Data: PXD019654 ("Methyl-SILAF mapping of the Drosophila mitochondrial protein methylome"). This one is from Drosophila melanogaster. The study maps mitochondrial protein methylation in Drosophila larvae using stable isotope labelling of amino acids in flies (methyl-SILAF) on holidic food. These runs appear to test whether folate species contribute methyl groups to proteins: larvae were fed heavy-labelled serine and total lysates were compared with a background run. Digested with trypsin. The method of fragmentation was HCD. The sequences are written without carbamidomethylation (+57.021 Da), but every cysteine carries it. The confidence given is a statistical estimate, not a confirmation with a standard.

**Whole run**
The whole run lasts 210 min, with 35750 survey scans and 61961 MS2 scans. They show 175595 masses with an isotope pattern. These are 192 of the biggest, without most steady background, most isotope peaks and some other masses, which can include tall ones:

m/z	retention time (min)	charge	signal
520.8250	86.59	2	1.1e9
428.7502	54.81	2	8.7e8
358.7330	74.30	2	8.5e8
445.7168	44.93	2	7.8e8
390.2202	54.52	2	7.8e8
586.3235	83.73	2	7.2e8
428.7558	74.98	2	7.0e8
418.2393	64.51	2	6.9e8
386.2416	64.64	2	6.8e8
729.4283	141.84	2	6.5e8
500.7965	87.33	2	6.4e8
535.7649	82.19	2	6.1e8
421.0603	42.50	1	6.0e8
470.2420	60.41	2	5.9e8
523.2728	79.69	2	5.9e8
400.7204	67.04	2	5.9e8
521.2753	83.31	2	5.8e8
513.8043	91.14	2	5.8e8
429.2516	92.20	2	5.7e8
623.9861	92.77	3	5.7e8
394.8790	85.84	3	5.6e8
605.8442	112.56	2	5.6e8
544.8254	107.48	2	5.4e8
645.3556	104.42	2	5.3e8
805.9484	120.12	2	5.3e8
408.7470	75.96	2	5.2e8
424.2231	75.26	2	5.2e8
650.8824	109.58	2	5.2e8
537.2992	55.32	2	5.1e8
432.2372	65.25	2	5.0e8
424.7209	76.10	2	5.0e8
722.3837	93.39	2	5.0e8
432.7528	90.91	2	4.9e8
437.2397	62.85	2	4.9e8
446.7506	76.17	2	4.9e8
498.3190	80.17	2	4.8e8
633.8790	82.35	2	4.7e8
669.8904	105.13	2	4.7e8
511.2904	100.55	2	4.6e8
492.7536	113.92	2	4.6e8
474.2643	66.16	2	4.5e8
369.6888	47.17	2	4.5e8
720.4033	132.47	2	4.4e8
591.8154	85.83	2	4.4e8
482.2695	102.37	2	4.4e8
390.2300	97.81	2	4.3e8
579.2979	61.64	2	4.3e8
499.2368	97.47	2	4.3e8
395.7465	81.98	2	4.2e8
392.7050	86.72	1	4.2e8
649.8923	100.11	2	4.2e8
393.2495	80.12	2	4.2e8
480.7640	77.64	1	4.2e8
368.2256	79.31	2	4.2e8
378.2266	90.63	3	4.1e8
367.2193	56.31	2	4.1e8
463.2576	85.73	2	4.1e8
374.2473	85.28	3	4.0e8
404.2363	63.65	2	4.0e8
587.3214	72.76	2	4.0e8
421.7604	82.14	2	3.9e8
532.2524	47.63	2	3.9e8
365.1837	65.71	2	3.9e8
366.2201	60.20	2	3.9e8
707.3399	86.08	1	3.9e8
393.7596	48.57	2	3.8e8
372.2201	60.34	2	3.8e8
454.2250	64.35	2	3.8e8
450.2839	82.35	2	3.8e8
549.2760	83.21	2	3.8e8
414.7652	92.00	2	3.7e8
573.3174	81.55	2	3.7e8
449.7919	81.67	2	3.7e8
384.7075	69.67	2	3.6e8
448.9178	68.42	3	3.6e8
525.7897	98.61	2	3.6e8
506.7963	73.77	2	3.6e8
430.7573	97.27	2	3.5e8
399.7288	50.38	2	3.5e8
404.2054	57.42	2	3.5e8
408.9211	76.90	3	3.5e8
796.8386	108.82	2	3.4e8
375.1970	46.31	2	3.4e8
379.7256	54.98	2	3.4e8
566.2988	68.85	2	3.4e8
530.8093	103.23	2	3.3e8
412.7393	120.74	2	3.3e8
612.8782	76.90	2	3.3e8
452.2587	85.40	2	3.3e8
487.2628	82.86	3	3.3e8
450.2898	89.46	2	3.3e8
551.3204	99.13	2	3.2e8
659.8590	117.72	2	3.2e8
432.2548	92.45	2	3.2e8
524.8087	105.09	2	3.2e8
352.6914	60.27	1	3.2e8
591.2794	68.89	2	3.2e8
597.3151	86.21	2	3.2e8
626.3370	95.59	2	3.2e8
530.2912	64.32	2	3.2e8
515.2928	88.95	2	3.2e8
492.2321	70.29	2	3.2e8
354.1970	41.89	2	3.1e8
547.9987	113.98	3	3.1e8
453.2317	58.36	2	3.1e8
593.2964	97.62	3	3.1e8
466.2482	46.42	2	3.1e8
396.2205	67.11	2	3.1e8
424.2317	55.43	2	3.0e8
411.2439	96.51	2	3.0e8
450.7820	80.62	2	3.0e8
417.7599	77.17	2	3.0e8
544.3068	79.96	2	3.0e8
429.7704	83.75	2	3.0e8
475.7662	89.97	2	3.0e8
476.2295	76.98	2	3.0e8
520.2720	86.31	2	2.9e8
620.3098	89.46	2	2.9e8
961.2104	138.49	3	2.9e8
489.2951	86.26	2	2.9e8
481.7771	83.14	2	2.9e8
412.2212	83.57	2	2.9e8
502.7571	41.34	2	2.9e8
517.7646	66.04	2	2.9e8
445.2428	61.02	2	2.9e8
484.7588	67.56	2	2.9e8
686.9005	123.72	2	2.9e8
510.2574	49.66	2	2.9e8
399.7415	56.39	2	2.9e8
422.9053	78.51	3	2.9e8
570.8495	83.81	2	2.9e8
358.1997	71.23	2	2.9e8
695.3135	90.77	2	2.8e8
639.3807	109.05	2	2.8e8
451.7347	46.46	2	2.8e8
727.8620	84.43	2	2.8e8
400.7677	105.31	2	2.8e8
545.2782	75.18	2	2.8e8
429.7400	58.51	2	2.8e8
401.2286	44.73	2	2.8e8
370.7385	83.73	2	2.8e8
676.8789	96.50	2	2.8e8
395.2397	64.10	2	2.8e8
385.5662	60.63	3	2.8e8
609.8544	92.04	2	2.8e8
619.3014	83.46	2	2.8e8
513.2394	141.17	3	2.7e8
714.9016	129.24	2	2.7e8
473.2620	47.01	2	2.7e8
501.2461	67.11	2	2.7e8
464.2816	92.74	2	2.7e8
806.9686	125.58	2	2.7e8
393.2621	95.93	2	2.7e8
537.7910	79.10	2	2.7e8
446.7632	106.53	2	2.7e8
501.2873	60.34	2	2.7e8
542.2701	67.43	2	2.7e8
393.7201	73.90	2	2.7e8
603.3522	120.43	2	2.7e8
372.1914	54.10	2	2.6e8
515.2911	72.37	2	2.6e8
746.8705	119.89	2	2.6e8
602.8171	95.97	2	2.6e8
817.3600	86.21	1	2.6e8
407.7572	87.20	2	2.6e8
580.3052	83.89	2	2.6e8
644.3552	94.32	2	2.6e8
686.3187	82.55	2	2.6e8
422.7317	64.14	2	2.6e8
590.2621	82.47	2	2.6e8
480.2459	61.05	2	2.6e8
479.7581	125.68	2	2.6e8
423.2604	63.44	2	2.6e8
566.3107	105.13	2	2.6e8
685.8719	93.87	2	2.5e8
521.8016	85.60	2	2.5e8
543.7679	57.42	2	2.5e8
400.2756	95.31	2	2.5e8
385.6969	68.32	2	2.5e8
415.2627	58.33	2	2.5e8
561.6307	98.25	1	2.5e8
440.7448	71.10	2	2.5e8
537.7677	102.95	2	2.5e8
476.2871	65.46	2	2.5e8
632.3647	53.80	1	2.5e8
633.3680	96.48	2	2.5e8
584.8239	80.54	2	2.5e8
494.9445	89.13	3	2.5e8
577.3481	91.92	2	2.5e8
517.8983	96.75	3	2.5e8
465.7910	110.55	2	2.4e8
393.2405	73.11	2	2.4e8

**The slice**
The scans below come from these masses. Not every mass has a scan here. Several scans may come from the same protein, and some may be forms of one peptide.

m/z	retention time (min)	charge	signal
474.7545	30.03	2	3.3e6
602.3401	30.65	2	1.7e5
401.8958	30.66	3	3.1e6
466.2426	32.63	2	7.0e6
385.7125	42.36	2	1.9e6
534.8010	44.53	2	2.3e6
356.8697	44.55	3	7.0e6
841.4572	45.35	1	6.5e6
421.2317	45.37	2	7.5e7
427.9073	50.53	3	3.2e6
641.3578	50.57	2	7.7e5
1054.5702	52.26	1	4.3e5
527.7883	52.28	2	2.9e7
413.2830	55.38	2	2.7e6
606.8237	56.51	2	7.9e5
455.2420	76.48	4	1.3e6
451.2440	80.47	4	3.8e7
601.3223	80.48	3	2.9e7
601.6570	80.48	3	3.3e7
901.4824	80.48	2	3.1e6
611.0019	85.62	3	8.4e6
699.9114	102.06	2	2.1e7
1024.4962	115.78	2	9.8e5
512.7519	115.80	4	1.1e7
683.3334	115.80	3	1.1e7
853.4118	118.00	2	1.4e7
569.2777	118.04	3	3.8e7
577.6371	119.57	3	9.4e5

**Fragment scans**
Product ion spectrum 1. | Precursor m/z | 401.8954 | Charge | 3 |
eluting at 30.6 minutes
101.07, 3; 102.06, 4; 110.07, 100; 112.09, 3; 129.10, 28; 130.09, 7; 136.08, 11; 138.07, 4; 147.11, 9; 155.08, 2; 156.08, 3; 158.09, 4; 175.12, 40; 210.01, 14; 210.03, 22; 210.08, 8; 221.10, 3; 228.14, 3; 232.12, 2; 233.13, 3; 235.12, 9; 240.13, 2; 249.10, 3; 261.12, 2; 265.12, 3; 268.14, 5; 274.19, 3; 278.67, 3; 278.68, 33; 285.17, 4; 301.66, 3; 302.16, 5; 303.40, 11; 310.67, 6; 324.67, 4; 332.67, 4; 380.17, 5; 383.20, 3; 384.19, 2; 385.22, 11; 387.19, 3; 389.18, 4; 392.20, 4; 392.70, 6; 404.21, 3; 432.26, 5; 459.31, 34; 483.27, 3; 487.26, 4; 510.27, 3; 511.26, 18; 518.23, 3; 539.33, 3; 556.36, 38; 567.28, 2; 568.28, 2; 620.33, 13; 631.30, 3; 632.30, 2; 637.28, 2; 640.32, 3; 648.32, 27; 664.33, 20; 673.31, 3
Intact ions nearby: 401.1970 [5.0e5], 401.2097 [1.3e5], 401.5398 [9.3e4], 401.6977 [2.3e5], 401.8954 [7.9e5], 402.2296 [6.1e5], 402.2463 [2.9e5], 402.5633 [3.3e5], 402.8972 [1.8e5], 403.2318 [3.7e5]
Candidates:
1. QRPEHPGKVR: confident, 99%
Fragment annotation:
a_1: 101.07
E immonium: 102.06
H immonium: 110.07
R-17 immonium: 112.09
int PG: 155.08
y_1-17: 158.09
y_1: 175.12
int HP: 235.12
b_2-17: 268.14
y_2: 274.19
y_5^2: 278.68
b_2: 285.17
b_5^2: 324.67
int RPE: 383.20
b_7-18^2: 392.70
y_4: 459.31
a_4: 483.27
b_4: 511.26
y_5-17: 539.33
y_5: 556.36
a_5: 620.33
b_5-17: 631.30
b_5: 648.32

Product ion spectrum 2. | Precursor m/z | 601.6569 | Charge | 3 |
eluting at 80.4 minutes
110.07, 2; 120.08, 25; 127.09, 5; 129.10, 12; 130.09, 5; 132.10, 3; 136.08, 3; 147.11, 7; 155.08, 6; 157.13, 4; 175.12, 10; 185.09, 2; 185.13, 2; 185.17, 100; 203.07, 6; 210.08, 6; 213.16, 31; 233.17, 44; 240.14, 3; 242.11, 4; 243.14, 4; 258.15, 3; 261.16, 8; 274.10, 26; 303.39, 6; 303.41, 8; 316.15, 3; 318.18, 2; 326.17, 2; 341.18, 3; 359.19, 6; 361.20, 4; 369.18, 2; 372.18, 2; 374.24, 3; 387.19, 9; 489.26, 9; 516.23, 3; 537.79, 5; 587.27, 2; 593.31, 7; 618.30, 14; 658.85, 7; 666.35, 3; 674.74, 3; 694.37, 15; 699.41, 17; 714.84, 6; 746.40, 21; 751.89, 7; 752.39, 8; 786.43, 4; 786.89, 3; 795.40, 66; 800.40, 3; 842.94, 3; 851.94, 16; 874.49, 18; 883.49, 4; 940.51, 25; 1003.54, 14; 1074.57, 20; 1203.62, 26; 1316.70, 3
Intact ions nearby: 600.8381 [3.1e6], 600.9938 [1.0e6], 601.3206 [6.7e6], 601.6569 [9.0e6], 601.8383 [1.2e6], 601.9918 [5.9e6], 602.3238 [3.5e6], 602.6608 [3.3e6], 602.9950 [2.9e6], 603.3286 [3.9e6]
Candidates:
1. VLSDAIEAEKKEQWR isolated at M+1: confident, 99%
Fragment annotation:
int AI-28: 157.13
y_1: 175.12
int AI: 185.13
a_2: 185.17
int SD: 203.07
b_2: 213.16
int EK-18: 240.14
int IE: 243.14
int EK: 258.15
int SDA: 274.10
int LSD: 316.15
y_2: 361.20
int LSDA: 387.19
y_3: 489.26
y_8^2: 537.79
y_9-18^2: 593.31
y_4: 618.30
y_10^2: 658.85
y_11^2: 694.37
y_5: 746.40
y_12^2: 751.89
y_12^2 isotope: 752.39
y_13-17^2: 786.89
y_13^2: 795.40
y_14-18^2: 842.94
y_14^2: 851.94
y_6: 874.49
y_7: 1003.54
y_8: 1074.57
y_9: 1203.62
y_10: 1316.70

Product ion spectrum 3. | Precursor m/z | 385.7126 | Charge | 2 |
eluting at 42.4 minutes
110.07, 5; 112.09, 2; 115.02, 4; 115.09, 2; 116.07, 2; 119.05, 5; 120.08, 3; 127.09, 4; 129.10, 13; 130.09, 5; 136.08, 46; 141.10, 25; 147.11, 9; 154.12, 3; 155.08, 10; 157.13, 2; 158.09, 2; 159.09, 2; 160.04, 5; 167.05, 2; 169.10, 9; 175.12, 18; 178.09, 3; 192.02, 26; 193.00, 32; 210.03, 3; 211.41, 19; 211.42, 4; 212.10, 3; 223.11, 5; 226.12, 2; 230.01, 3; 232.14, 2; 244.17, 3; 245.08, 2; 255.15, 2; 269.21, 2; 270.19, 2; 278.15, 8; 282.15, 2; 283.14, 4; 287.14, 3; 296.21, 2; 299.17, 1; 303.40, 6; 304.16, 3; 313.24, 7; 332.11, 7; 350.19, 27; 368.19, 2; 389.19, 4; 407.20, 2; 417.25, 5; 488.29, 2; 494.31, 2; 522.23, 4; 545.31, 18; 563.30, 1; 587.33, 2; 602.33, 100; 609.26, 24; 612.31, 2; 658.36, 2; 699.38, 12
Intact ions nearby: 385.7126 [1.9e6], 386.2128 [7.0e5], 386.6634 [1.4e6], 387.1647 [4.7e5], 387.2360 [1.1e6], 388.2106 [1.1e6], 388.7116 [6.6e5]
Candidates:
1. APGGAIER: confident, 99%
Fragment annotation:
R-17 immonium: 112.09
int PG-28: 127.09
a_2: 141.10
int PG: 155.08
y_1-17: 158.09
b_2: 169.10
y_1: 175.12
int PGG: 212.10
b_3: 226.12
a_4: 255.15
b_4: 283.14
y_2-17: 287.14
int GGAI: 299.17
y_2: 304.16
y_7^2: 350.19
y_3: 417.25
y_4: 488.29
y_5: 545.31
y_6: 602.33
y_7: 699.38

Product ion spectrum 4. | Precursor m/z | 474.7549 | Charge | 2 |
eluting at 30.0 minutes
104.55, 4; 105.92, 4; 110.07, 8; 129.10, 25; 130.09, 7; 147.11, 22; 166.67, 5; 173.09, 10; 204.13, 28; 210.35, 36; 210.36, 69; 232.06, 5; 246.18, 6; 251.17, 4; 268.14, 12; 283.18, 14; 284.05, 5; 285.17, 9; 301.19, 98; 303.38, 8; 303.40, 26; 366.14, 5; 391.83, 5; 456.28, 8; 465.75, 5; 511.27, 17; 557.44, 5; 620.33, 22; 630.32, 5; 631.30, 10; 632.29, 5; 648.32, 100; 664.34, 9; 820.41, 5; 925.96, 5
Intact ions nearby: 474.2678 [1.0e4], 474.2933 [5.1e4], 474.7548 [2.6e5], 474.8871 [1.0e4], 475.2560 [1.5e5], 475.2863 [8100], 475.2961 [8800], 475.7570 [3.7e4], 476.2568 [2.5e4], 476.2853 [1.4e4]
Relative to scan 1, the neutral mass is about 255.17 Da lighter. Recurring here: scan 1's b_2, b_4 and b_5. Moved by the same mass: scan 1's y_4 to 204.13 (y_2 here), y_5 to 301.19 (y_3 here).
Candidates:
1. QRPEHPGK: confident, 99%
Fragment annotation:
H immonium: 110.07
y_1-18: 129.10
y_1-17: 130.09
y_1: 147.11
y_2: 204.13
b_2-17: 268.14
y_3-18: 283.18
b_2: 285.17
y_3: 301.19
parent-18^2: 465.75
b_4: 511.27
a_5: 620.33
b_5-18: 630.32
b_5-17: 631.30
b_5: 648.32
y_6: 664.34

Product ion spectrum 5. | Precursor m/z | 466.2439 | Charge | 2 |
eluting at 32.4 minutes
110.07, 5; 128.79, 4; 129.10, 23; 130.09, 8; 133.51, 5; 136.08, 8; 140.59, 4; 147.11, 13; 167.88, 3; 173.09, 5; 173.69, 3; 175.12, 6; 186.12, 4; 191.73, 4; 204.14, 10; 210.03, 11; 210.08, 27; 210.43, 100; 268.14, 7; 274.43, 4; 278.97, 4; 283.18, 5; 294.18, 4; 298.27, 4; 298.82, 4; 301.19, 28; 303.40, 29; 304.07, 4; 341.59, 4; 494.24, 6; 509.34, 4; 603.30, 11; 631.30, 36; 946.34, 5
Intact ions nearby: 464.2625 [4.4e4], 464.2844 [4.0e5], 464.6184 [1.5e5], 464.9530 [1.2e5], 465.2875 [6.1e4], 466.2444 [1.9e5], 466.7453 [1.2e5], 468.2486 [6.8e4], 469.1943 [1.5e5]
Compared with scan 4, this peptide measures about 17.02 Da lighter. Recurring here: that scan's y_1, y_2 and y_3. Moved by the same mass: that scan's b_2 to 268.14, b_4 to 494.24, b_5 to 631.30.
Candidates:
1. (pyro)-QRPEHPGK: confident, 99%
Fragment annotation:
H immonium: 110.07
y_1-18: 129.10
y_1-17: 130.09
y_1: 147.11
y_2-18: 186.12
y_2: 204.14
b_2: 268.14
y_3-18: 283.18
y_3: 301.19
b_4: 494.24
a_5: 603.30
b_5: 631.30

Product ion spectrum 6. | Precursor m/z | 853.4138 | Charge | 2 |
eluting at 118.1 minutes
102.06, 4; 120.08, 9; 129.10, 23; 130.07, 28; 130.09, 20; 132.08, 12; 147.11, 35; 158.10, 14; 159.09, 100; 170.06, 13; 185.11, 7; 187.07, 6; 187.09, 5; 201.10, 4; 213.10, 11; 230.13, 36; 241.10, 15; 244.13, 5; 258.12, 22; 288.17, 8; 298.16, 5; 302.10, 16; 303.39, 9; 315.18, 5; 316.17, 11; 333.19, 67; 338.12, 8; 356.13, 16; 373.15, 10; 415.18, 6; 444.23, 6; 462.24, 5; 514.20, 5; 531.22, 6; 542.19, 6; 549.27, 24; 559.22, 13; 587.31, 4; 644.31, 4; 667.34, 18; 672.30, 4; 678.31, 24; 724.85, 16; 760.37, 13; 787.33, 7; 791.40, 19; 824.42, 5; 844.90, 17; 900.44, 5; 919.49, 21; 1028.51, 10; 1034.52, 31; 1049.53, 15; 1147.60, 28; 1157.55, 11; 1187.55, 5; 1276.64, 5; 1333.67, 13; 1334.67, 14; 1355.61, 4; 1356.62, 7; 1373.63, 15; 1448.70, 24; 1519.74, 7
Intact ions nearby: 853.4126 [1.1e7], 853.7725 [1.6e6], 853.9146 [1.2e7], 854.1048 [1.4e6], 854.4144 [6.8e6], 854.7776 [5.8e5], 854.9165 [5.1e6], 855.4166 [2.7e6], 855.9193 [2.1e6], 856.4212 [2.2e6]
Candidates:
1. WADGEIDKIESEWK: confident, 99%
Fragment annotation:
E immonium: 102.06
y_1-18: 129.10
y_1-17: 130.09
y_1: 147.11
W immonium: 159.09
int AD: 187.07
a_2: 230.13
int DK: 244.13
b_2: 258.12
int DGE: 302.10
y_2-18: 315.18
y_2-17: 316.17
y_2: 333.19
b_3: 373.15
int DGEI: 415.18
y_3-18: 444.23
y_3: 462.24
a_5: 531.22
y_4: 549.27
b_5: 559.22
a_6: 644.31
y_11^2: 667.34
b_6: 672.30
y_5: 678.31
y_12^2: 724.85
y_13^2: 760.37
b_7: 787.33
y_6: 791.40
parent-17^2: 844.90
y_7: 919.49
b_9: 1028.51
y_8: 1034.52
y_9: 1147.60
b_10: 1157.55
y_10: 1276.64
y_11: 1333.67
y_11 isotope: 1334.67
b_12-18: 1355.61
b_12-18 isotope: 1356.62
b_12: 1373.63
y_12: 1448.70
y_13: 1519.74

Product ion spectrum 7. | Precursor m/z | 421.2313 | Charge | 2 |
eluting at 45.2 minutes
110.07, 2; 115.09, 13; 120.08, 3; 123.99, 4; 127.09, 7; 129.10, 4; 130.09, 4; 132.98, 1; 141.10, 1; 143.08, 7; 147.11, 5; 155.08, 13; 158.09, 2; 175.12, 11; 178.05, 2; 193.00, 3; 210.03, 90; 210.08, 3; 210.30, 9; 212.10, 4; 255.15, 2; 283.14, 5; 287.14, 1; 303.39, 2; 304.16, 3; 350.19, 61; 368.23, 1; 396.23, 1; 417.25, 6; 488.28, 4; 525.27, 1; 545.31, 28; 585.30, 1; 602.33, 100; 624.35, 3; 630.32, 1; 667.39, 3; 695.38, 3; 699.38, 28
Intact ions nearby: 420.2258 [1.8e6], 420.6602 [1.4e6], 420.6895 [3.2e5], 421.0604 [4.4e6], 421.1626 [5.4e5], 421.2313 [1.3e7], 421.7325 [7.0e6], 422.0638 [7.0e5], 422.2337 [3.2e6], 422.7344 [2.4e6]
Relative to scan 3, this peptide measures about 71.04 Da heavier. The peaks in common include that scan's y_1, y_2, y_3, y_4, y_5, y_6, y_7 and y_7^2.
Candidates:
1. AAPGGAIER: confident, 99%
Fragment annotation:
a_2: 115.09
int PG-28: 127.09
b_2: 143.08
int PG: 155.08
y_1-17: 158.09
y_1: 175.12
int PGG: 212.10
int APGG: 283.14
y_2-17: 287.14
y_2: 304.16
y_7^2: 350.19
int PGGAI: 396.23
y_3: 417.25
y_4: 488.28
int PGGAIE: 525.27
y_5: 545.31
y_6-17: 585.30
y_6: 602.33
y_7: 699.38

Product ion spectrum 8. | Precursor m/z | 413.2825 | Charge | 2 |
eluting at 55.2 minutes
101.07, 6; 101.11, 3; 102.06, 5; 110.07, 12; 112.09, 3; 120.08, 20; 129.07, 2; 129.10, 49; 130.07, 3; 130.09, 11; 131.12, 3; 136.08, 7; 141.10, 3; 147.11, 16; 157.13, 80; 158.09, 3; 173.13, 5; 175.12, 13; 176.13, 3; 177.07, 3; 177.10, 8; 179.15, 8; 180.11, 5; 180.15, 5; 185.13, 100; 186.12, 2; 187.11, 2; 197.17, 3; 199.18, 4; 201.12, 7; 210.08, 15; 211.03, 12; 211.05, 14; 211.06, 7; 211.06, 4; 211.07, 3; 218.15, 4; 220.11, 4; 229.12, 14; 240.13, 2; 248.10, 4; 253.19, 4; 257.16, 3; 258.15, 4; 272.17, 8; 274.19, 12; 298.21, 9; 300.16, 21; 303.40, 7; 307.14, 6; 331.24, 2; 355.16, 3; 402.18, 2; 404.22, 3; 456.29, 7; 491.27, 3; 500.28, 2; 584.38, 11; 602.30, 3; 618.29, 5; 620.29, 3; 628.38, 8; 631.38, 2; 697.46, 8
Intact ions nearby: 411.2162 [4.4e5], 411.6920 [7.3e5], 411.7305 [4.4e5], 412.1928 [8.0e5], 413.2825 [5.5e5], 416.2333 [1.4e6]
Candidates:
1. KLGPVIAK: probable, 85%
2. something else: unlikely, 15%
Fragment annotation:
a_1: 101.11
y_1-18: 129.10
y_1-17: 130.09
y_1: 147.11
y_2-17: 201.12
y_2: 218.15
y_3: 331.24
y_6: 584.38
y_7: 697.46

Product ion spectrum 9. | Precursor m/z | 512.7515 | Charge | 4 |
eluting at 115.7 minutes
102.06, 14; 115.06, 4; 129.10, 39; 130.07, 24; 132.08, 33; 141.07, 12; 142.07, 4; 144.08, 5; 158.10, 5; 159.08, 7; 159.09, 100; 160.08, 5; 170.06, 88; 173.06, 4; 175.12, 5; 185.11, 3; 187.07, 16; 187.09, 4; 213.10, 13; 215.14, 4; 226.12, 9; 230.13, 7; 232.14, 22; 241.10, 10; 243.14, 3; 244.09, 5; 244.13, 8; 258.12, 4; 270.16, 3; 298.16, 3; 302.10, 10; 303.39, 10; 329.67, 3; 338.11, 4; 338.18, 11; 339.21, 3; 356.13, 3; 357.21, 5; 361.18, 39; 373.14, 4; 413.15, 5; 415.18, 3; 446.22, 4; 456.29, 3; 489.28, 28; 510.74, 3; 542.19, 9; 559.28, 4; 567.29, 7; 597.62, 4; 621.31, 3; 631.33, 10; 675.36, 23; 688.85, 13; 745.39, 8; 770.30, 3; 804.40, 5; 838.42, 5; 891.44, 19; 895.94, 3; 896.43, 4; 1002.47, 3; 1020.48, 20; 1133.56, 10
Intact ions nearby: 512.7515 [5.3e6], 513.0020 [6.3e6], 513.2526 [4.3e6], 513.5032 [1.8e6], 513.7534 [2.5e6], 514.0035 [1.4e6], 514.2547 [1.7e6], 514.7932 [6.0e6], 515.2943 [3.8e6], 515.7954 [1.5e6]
Relative to scan 6, this peptide measures about 342.16 Da heavier. Shared peaks include scan 6's b_2. Moved by the same mass: that scan's y_1 to 489.28 (y_4 here), y_2 to 675.36 (y_5 here), y_3 to 804.40 (y_6 here), y_4 to 891.44 (y_7 here), y_5 to 1020.48 (y_8 here).
Candidates:
1. WADGEIDKIESEWKEGR: confident, 99%
Fragment annotation:
E immonium: 102.06
int AD-28: 159.08
W immonium: 159.09
int DG: 173.06
y_1: 175.12
int AD: 187.07
int EI-28: 215.14
a_2: 230.13
y_2: 232.14
int EI: 243.14
int ADG: 244.09
int DK: 244.13
b_2: 258.12
int DGE: 302.10
y_5-17^2: 329.67
y_5^2: 338.18
int IDK: 357.21
y_3: 361.18
int ADGE: 373.14
int DGEI: 415.18
y_7^2: 446.22
y_4: 489.28
y_8^2: 510.74
y_14^3: 559.28
y_9^2: 567.29
y_15^3: 597.62
y_16^3: 621.31
y_10^2: 631.33
y_5: 675.36
y_11^2: 688.85
y_12^2: 745.39
y_6: 804.40
y_14^2: 838.42
y_7: 891.44
y_15^2: 895.94
y_15^2 isotope: 896.43
y_8-18: 1002.47
y_8: 1020.48
y_9: 1133.56

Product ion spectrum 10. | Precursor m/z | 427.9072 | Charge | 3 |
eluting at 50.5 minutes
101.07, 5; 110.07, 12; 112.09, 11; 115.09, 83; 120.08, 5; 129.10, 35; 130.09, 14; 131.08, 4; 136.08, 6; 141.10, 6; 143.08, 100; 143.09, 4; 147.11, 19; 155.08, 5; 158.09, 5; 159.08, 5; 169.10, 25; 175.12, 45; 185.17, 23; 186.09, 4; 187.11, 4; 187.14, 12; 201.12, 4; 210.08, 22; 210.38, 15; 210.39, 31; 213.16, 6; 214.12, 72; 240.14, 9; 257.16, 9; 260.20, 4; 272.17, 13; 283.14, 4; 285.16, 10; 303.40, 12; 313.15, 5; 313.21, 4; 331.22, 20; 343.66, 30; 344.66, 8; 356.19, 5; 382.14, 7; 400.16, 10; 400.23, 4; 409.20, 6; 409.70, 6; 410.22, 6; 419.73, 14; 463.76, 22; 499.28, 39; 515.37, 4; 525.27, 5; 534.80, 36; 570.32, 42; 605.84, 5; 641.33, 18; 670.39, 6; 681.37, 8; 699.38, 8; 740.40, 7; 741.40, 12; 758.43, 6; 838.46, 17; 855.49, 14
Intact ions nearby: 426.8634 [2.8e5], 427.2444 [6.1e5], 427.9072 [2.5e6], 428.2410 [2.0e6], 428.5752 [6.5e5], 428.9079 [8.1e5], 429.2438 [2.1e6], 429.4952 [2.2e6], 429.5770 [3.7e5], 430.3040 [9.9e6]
Relative to scan 7, the neutral mass is about 440.25 Da heavier. Shared peaks include scan 7's b_2 and y_1. Shifted by that mass, divided by the ion's charge: that scan's y_7^2 to 570.32 (y_12^2 here).
Candidates:
1. AAAAAAPGGAIERR: confident, 99%
Fragment annotation:
R-17 immonium: 112.09
a_2: 115.09
int AP-28: 141.10
b_2: 143.08
int PG: 155.08
y_1-17: 158.09
int AP: 169.10
y_1: 175.12
int GGA: 186.09
b_3: 214.12
int AAP: 240.14
a_4: 257.16
int APGG: 283.14
b_4: 285.16
y_2-18: 313.21
y_2: 331.22
b_5: 356.19
y_8-17^2: 419.73
y_9^2: 463.76
y_10^2: 499.28
int PGGAIE: 525.27
y_11^2: 534.80
y_12^2: 570.32
y_13^2: 605.84
y_7-17: 741.40
y_7: 758.43
y_8-17: 838.46
y_8: 855.49

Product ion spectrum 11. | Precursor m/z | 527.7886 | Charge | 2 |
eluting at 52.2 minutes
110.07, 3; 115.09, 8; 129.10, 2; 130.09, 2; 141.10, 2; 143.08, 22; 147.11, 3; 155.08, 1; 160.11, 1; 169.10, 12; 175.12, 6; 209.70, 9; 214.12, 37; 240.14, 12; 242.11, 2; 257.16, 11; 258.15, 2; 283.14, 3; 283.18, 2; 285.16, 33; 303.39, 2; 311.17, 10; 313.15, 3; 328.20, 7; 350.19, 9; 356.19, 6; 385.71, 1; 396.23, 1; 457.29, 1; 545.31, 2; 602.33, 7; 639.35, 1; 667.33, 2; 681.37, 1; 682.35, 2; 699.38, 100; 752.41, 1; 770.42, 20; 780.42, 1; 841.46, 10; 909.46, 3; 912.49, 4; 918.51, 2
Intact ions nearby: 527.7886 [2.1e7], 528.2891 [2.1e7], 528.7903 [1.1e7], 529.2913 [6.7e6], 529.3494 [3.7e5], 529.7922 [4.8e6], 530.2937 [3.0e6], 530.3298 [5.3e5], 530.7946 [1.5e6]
Against scan 7, the neutral mass is about 213.11 Da heavier. Shared peaks include that scan's b_2, y_1, y_5, y_6, y_7 and y_7^2.
Candidates:
1. AAAAAPGGAIER: confident, 99%
Fragment annotation:
a_2: 115.09
int AP-28: 141.10
b_2: 143.08
int PG: 155.08
int AP: 169.10
y_1: 175.12
b_3: 214.12
int AAP: 240.14
a_4: 257.16
int APGG: 283.14
b_4: 285.16
int AAAP: 311.17
a_5: 328.20
y_7^2: 350.19
b_5: 356.19
y_8^2: 385.71
int PGGAI: 396.23
y_5: 545.31
y_6: 602.33
y_7-18: 681.37
y_7-17: 682.35
y_7: 699.38
y_8-18: 752.41
y_8: 770.42
y_9: 841.46
y_10: 912.49

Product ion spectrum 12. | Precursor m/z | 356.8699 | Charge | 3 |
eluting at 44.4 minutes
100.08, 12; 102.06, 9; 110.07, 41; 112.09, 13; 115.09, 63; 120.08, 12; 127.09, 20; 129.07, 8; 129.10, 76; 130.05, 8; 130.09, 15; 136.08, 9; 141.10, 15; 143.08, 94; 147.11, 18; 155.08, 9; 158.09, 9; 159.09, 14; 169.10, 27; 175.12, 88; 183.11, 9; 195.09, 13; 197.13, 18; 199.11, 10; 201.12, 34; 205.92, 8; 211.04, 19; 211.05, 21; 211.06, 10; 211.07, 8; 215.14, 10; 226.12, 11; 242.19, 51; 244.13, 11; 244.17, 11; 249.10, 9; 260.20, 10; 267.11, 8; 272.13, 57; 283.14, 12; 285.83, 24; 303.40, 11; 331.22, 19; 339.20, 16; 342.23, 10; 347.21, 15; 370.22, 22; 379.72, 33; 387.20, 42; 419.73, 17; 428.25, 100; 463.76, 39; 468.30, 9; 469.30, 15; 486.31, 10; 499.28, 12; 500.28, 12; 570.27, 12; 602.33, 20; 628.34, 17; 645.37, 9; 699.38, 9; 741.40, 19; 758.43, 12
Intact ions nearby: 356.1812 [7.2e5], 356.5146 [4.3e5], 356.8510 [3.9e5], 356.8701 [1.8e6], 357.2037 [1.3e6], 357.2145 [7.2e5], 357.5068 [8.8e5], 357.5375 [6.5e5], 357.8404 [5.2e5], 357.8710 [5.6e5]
Against scan 10, this peptide measures about 213.11 Da lighter. Recurring here: scan 10's b_2, y_1, y_2, y_7, y_9^2 and y_10^2. Moved by the same mass, divided by the ion's charge: that scan's y_11^2 to 428.25 (y_8^2 here).
Candidates:
1. AAAPGGAIERR: confident, 99%
Fragment annotation:
E immonium: 102.06
R-17 immonium: 112.09
a_2: 115.09
b_2: 143.08
y_1-17: 158.09
y_1: 175.12
int APG: 226.12
int APGG: 283.14
y_8^3: 285.83
y_2: 331.22
y_7^2: 379.72
y_8-17^2: 419.73
y_8^2: 428.25
y_9^2: 463.76
y_10^2: 499.28
y_7-17: 741.40
y_7: 758.43

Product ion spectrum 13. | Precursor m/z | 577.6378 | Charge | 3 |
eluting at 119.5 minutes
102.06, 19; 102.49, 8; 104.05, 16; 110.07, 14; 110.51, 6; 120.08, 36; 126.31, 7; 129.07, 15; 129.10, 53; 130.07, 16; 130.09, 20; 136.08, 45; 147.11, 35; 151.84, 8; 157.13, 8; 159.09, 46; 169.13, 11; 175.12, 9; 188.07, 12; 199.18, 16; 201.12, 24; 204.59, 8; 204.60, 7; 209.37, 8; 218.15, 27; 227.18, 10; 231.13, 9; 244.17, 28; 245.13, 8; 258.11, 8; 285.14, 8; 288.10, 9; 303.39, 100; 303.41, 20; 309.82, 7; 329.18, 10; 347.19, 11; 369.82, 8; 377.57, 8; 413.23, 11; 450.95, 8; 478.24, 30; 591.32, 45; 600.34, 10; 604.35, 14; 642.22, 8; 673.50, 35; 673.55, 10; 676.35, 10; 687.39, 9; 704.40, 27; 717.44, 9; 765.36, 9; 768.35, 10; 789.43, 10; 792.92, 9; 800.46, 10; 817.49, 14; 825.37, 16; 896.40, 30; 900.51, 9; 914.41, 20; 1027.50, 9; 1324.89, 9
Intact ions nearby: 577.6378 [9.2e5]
Candidates:
1. EQWRADGALLLMEAK: confident, 99%
Fragment annotation:
a_1: 102.06
M immonium: 104.05
int GA: 129.07
y_1-18: 129.10
y_1-17: 130.09
y_1: 147.11
W immonium: 159.09
int LL-28: 199.18
y_2-17: 201.12
y_2: 218.15
int LL: 227.18
int LM: 245.13
b_2: 258.11
y_3-18: 329.18
y_3: 347.19
y_4: 478.24
y_5: 591.32
y_6: 704.40
b_6-18: 768.35
y_14-17^2: 792.92
y_7-17: 800.46
y_7: 817.49
b_7-18: 825.37
b_8-18: 896.40
b_8: 914.41
b_9: 1027.50

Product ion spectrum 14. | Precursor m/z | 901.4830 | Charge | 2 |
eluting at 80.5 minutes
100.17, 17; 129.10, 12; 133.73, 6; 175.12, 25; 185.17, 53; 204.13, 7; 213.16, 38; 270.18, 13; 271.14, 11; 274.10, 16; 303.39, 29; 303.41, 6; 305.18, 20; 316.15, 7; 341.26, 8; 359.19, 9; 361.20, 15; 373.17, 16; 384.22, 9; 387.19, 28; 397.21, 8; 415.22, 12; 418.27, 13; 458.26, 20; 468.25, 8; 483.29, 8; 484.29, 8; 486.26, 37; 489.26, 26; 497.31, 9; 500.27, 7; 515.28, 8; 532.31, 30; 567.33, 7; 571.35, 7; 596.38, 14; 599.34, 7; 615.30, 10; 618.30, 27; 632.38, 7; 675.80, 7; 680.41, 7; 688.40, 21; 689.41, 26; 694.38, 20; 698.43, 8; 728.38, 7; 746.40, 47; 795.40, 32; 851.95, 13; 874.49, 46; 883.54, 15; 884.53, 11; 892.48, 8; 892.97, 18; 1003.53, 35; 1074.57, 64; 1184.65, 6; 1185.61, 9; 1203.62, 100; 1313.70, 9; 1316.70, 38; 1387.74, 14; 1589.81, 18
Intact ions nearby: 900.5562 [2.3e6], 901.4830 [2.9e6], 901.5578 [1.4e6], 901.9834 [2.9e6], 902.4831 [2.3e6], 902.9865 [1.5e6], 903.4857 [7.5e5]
Candidates:
1. VLSDAIEAEKKEQWR: confident, 99%
Fragment annotation:
y_1: 175.12
a_2: 185.17
b_2: 213.16
int SDA: 274.10
int LSD: 316.15
y_2: 361.20
int LSDA: 387.19
b_4-18: 397.21
b_4: 415.22
a_5: 458.26
b_5-18: 468.25
b_5: 486.26
y_3: 489.26
int EKKE: 515.28
a_6: 571.35
b_6: 599.34
y_4: 618.30
y_11^2: 694.38
b_7: 728.38
y_5: 746.40
y_13^2: 795.40
y_14^2: 851.95
y_6: 874.49
parent-18^2: 892.48
parent-17^2: 892.97
y_7: 1003.53
y_8: 1074.57
b_11: 1184.65
y_9-18: 1185.61
y_9: 1203.62
b_12: 1313.70
y_10: 1316.70
y_11: 1387.74
y_13: 1589.81

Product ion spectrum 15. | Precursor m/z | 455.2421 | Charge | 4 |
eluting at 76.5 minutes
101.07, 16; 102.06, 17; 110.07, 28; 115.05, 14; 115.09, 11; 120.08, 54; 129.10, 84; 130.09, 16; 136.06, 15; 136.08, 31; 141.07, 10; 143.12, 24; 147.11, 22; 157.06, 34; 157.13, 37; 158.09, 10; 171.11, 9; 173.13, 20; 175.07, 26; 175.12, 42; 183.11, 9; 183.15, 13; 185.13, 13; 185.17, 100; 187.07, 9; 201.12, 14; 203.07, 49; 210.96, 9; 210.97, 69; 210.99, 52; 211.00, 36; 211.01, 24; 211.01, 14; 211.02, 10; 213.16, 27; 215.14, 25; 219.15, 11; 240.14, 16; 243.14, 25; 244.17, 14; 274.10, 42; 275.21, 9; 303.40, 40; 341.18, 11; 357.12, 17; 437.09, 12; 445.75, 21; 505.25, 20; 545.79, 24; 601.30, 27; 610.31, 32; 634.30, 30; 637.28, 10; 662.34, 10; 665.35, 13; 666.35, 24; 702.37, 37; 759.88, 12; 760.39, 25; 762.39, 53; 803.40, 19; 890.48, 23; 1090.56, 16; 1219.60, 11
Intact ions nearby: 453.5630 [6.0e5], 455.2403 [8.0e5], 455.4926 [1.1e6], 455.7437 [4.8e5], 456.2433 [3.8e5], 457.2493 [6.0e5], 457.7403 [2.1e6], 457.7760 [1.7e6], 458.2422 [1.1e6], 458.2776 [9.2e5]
Compared with scan 14, this peptide measures about 15.99 Da heavier. Shared peaks include scan 14's b_2 and y_1. Moved by the same mass: scan 14's y_3 to 505.25, y_4 to 634.30, y_5 to 762.39, y_6 to 890.48, y_8 to 1090.56.
Candidates:
1. VLSDAIEAEKKEQW(ox)R: likely, 75%
2. something else: unlikely, 25%
Fragment annotation:
Q immonium: 101.07
E immonium: 102.06
y_1-17: 158.09
y_1: 175.12
a_2: 185.17
b_2: 213.16
int SDA: 274.10
y_6^2: 445.75
y_3: 505.25
y_8^2: 545.79
y_9-18^2: 601.30
y_9^2: 610.31
y_4: 634.30
y_11^2: 702.37
y_12^2: 759.88
y_5: 762.39
y_13^2: 803.40
y_6: 890.48
y_8: 1090.56
y_9: 1219.60

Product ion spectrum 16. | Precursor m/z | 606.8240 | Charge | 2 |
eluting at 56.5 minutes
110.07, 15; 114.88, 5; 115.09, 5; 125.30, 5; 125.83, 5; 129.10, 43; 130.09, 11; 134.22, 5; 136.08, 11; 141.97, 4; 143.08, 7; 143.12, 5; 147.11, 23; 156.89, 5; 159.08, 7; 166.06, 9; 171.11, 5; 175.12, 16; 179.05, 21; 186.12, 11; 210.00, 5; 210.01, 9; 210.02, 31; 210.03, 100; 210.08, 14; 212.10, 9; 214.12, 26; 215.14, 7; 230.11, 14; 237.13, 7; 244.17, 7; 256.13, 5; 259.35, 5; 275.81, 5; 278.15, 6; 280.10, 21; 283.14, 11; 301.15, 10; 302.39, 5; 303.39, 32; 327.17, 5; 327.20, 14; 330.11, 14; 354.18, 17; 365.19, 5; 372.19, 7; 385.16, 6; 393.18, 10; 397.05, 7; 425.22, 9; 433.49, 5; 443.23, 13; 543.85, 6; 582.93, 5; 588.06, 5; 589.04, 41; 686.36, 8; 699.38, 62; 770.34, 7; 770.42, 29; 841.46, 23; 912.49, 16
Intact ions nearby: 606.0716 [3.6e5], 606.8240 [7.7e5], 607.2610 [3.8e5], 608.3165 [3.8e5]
Compared with scan 11, this peptide measures about 158.07 Da heavier. Shared peaks include scan 11's y_1, y_7, y_8, y_9 and y_10. Shifted by that mass: that scan's b_2 to 301.15 (b_4 here), b_3 to 372.19 (b_5 here), b_4 to 443.23 (b_6 here).
Candidates:
1. SAAAAAAPGGAIER: confident, 99%
Fragment annotation:
b_2: 159.08
y_1: 175.12
b_3-18: 212.10
int AAA: 214.12
b_3: 230.11
b_4-18: 283.14
b_4: 301.15
b_5-18: 354.18
b_5: 372.19
b_6-18: 425.22
b_6: 443.23
y_7: 699.38
y_8: 770.42
y_9: 841.46
y_10: 912.49

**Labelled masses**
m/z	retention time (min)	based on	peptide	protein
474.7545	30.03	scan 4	QRPEHPGK	ATPsynB
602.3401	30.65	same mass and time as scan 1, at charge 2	QRPEHPGKVR	ATPsynB
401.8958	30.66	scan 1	QRPEHPGKVR	ATPsynB
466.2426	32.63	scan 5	(pyro)-QRPEHPGK	ATPsynB
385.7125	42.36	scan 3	APGGAIER	ATPsynB
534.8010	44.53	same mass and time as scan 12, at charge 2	AAAPGGAIERR	ATPsynB
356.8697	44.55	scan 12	AAAPGGAIERR	ATPsynB
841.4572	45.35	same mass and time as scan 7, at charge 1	AAPGGAIER	ATPsynB
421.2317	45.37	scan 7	AAPGGAIER	ATPsynB
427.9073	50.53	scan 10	AAAAAAPGGAIERR	ATPsynB
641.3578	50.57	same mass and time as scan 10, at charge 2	AAAAAAPGGAIERR	ATPsynB
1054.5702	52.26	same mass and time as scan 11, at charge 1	AAAAAPGGAIER	ATPsynB
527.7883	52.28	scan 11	AAAAAPGGAIER	ATPsynB
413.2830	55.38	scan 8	KLGPVIAK	ATPsynB
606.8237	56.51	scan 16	SAAAAAAPGGAIER	ATPsynB
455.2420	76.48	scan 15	VLSDAIEAEKKEQW(ox)R (uncertain)	ATPsynB, if the peptide is right
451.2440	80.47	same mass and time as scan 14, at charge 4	VLSDAIEAEKKEQWR	ATPsynB
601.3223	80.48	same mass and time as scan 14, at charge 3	VLSDAIEAEKKEQWR	ATPsynB
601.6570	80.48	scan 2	VLSDAIEAEKKEQWR isolated at M+1	ATPsynB
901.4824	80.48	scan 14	VLSDAIEAEKKEQWR	ATPsynB
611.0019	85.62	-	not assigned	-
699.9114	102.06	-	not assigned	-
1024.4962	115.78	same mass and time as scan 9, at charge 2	WADGEIDKIESEWKEGR	ATPsynB
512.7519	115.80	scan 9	WADGEIDKIESEWKEGR	ATPsynB
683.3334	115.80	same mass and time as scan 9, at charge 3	WADGEIDKIESEWKEGR	ATPsynB
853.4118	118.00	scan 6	WADGEIDKIESEWK	ATPsynB
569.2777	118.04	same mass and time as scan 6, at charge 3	WADGEIDKIESEWK	ATPsynB
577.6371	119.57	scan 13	EQWRADGALLLMEAK	ATPsynB

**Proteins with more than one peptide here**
- Scans 1, 2, 3, 4, 5, 6, 7, 8, 9, 10, 11, 12, 13, 14 and 16: 13 peptides of ATP synthase subunit b, mitochondrial (ATPsynB, Q94516). These scans cover residues 21-45, 105-129 and 135-160 of its 243 residues. Scan 15 may belong here too.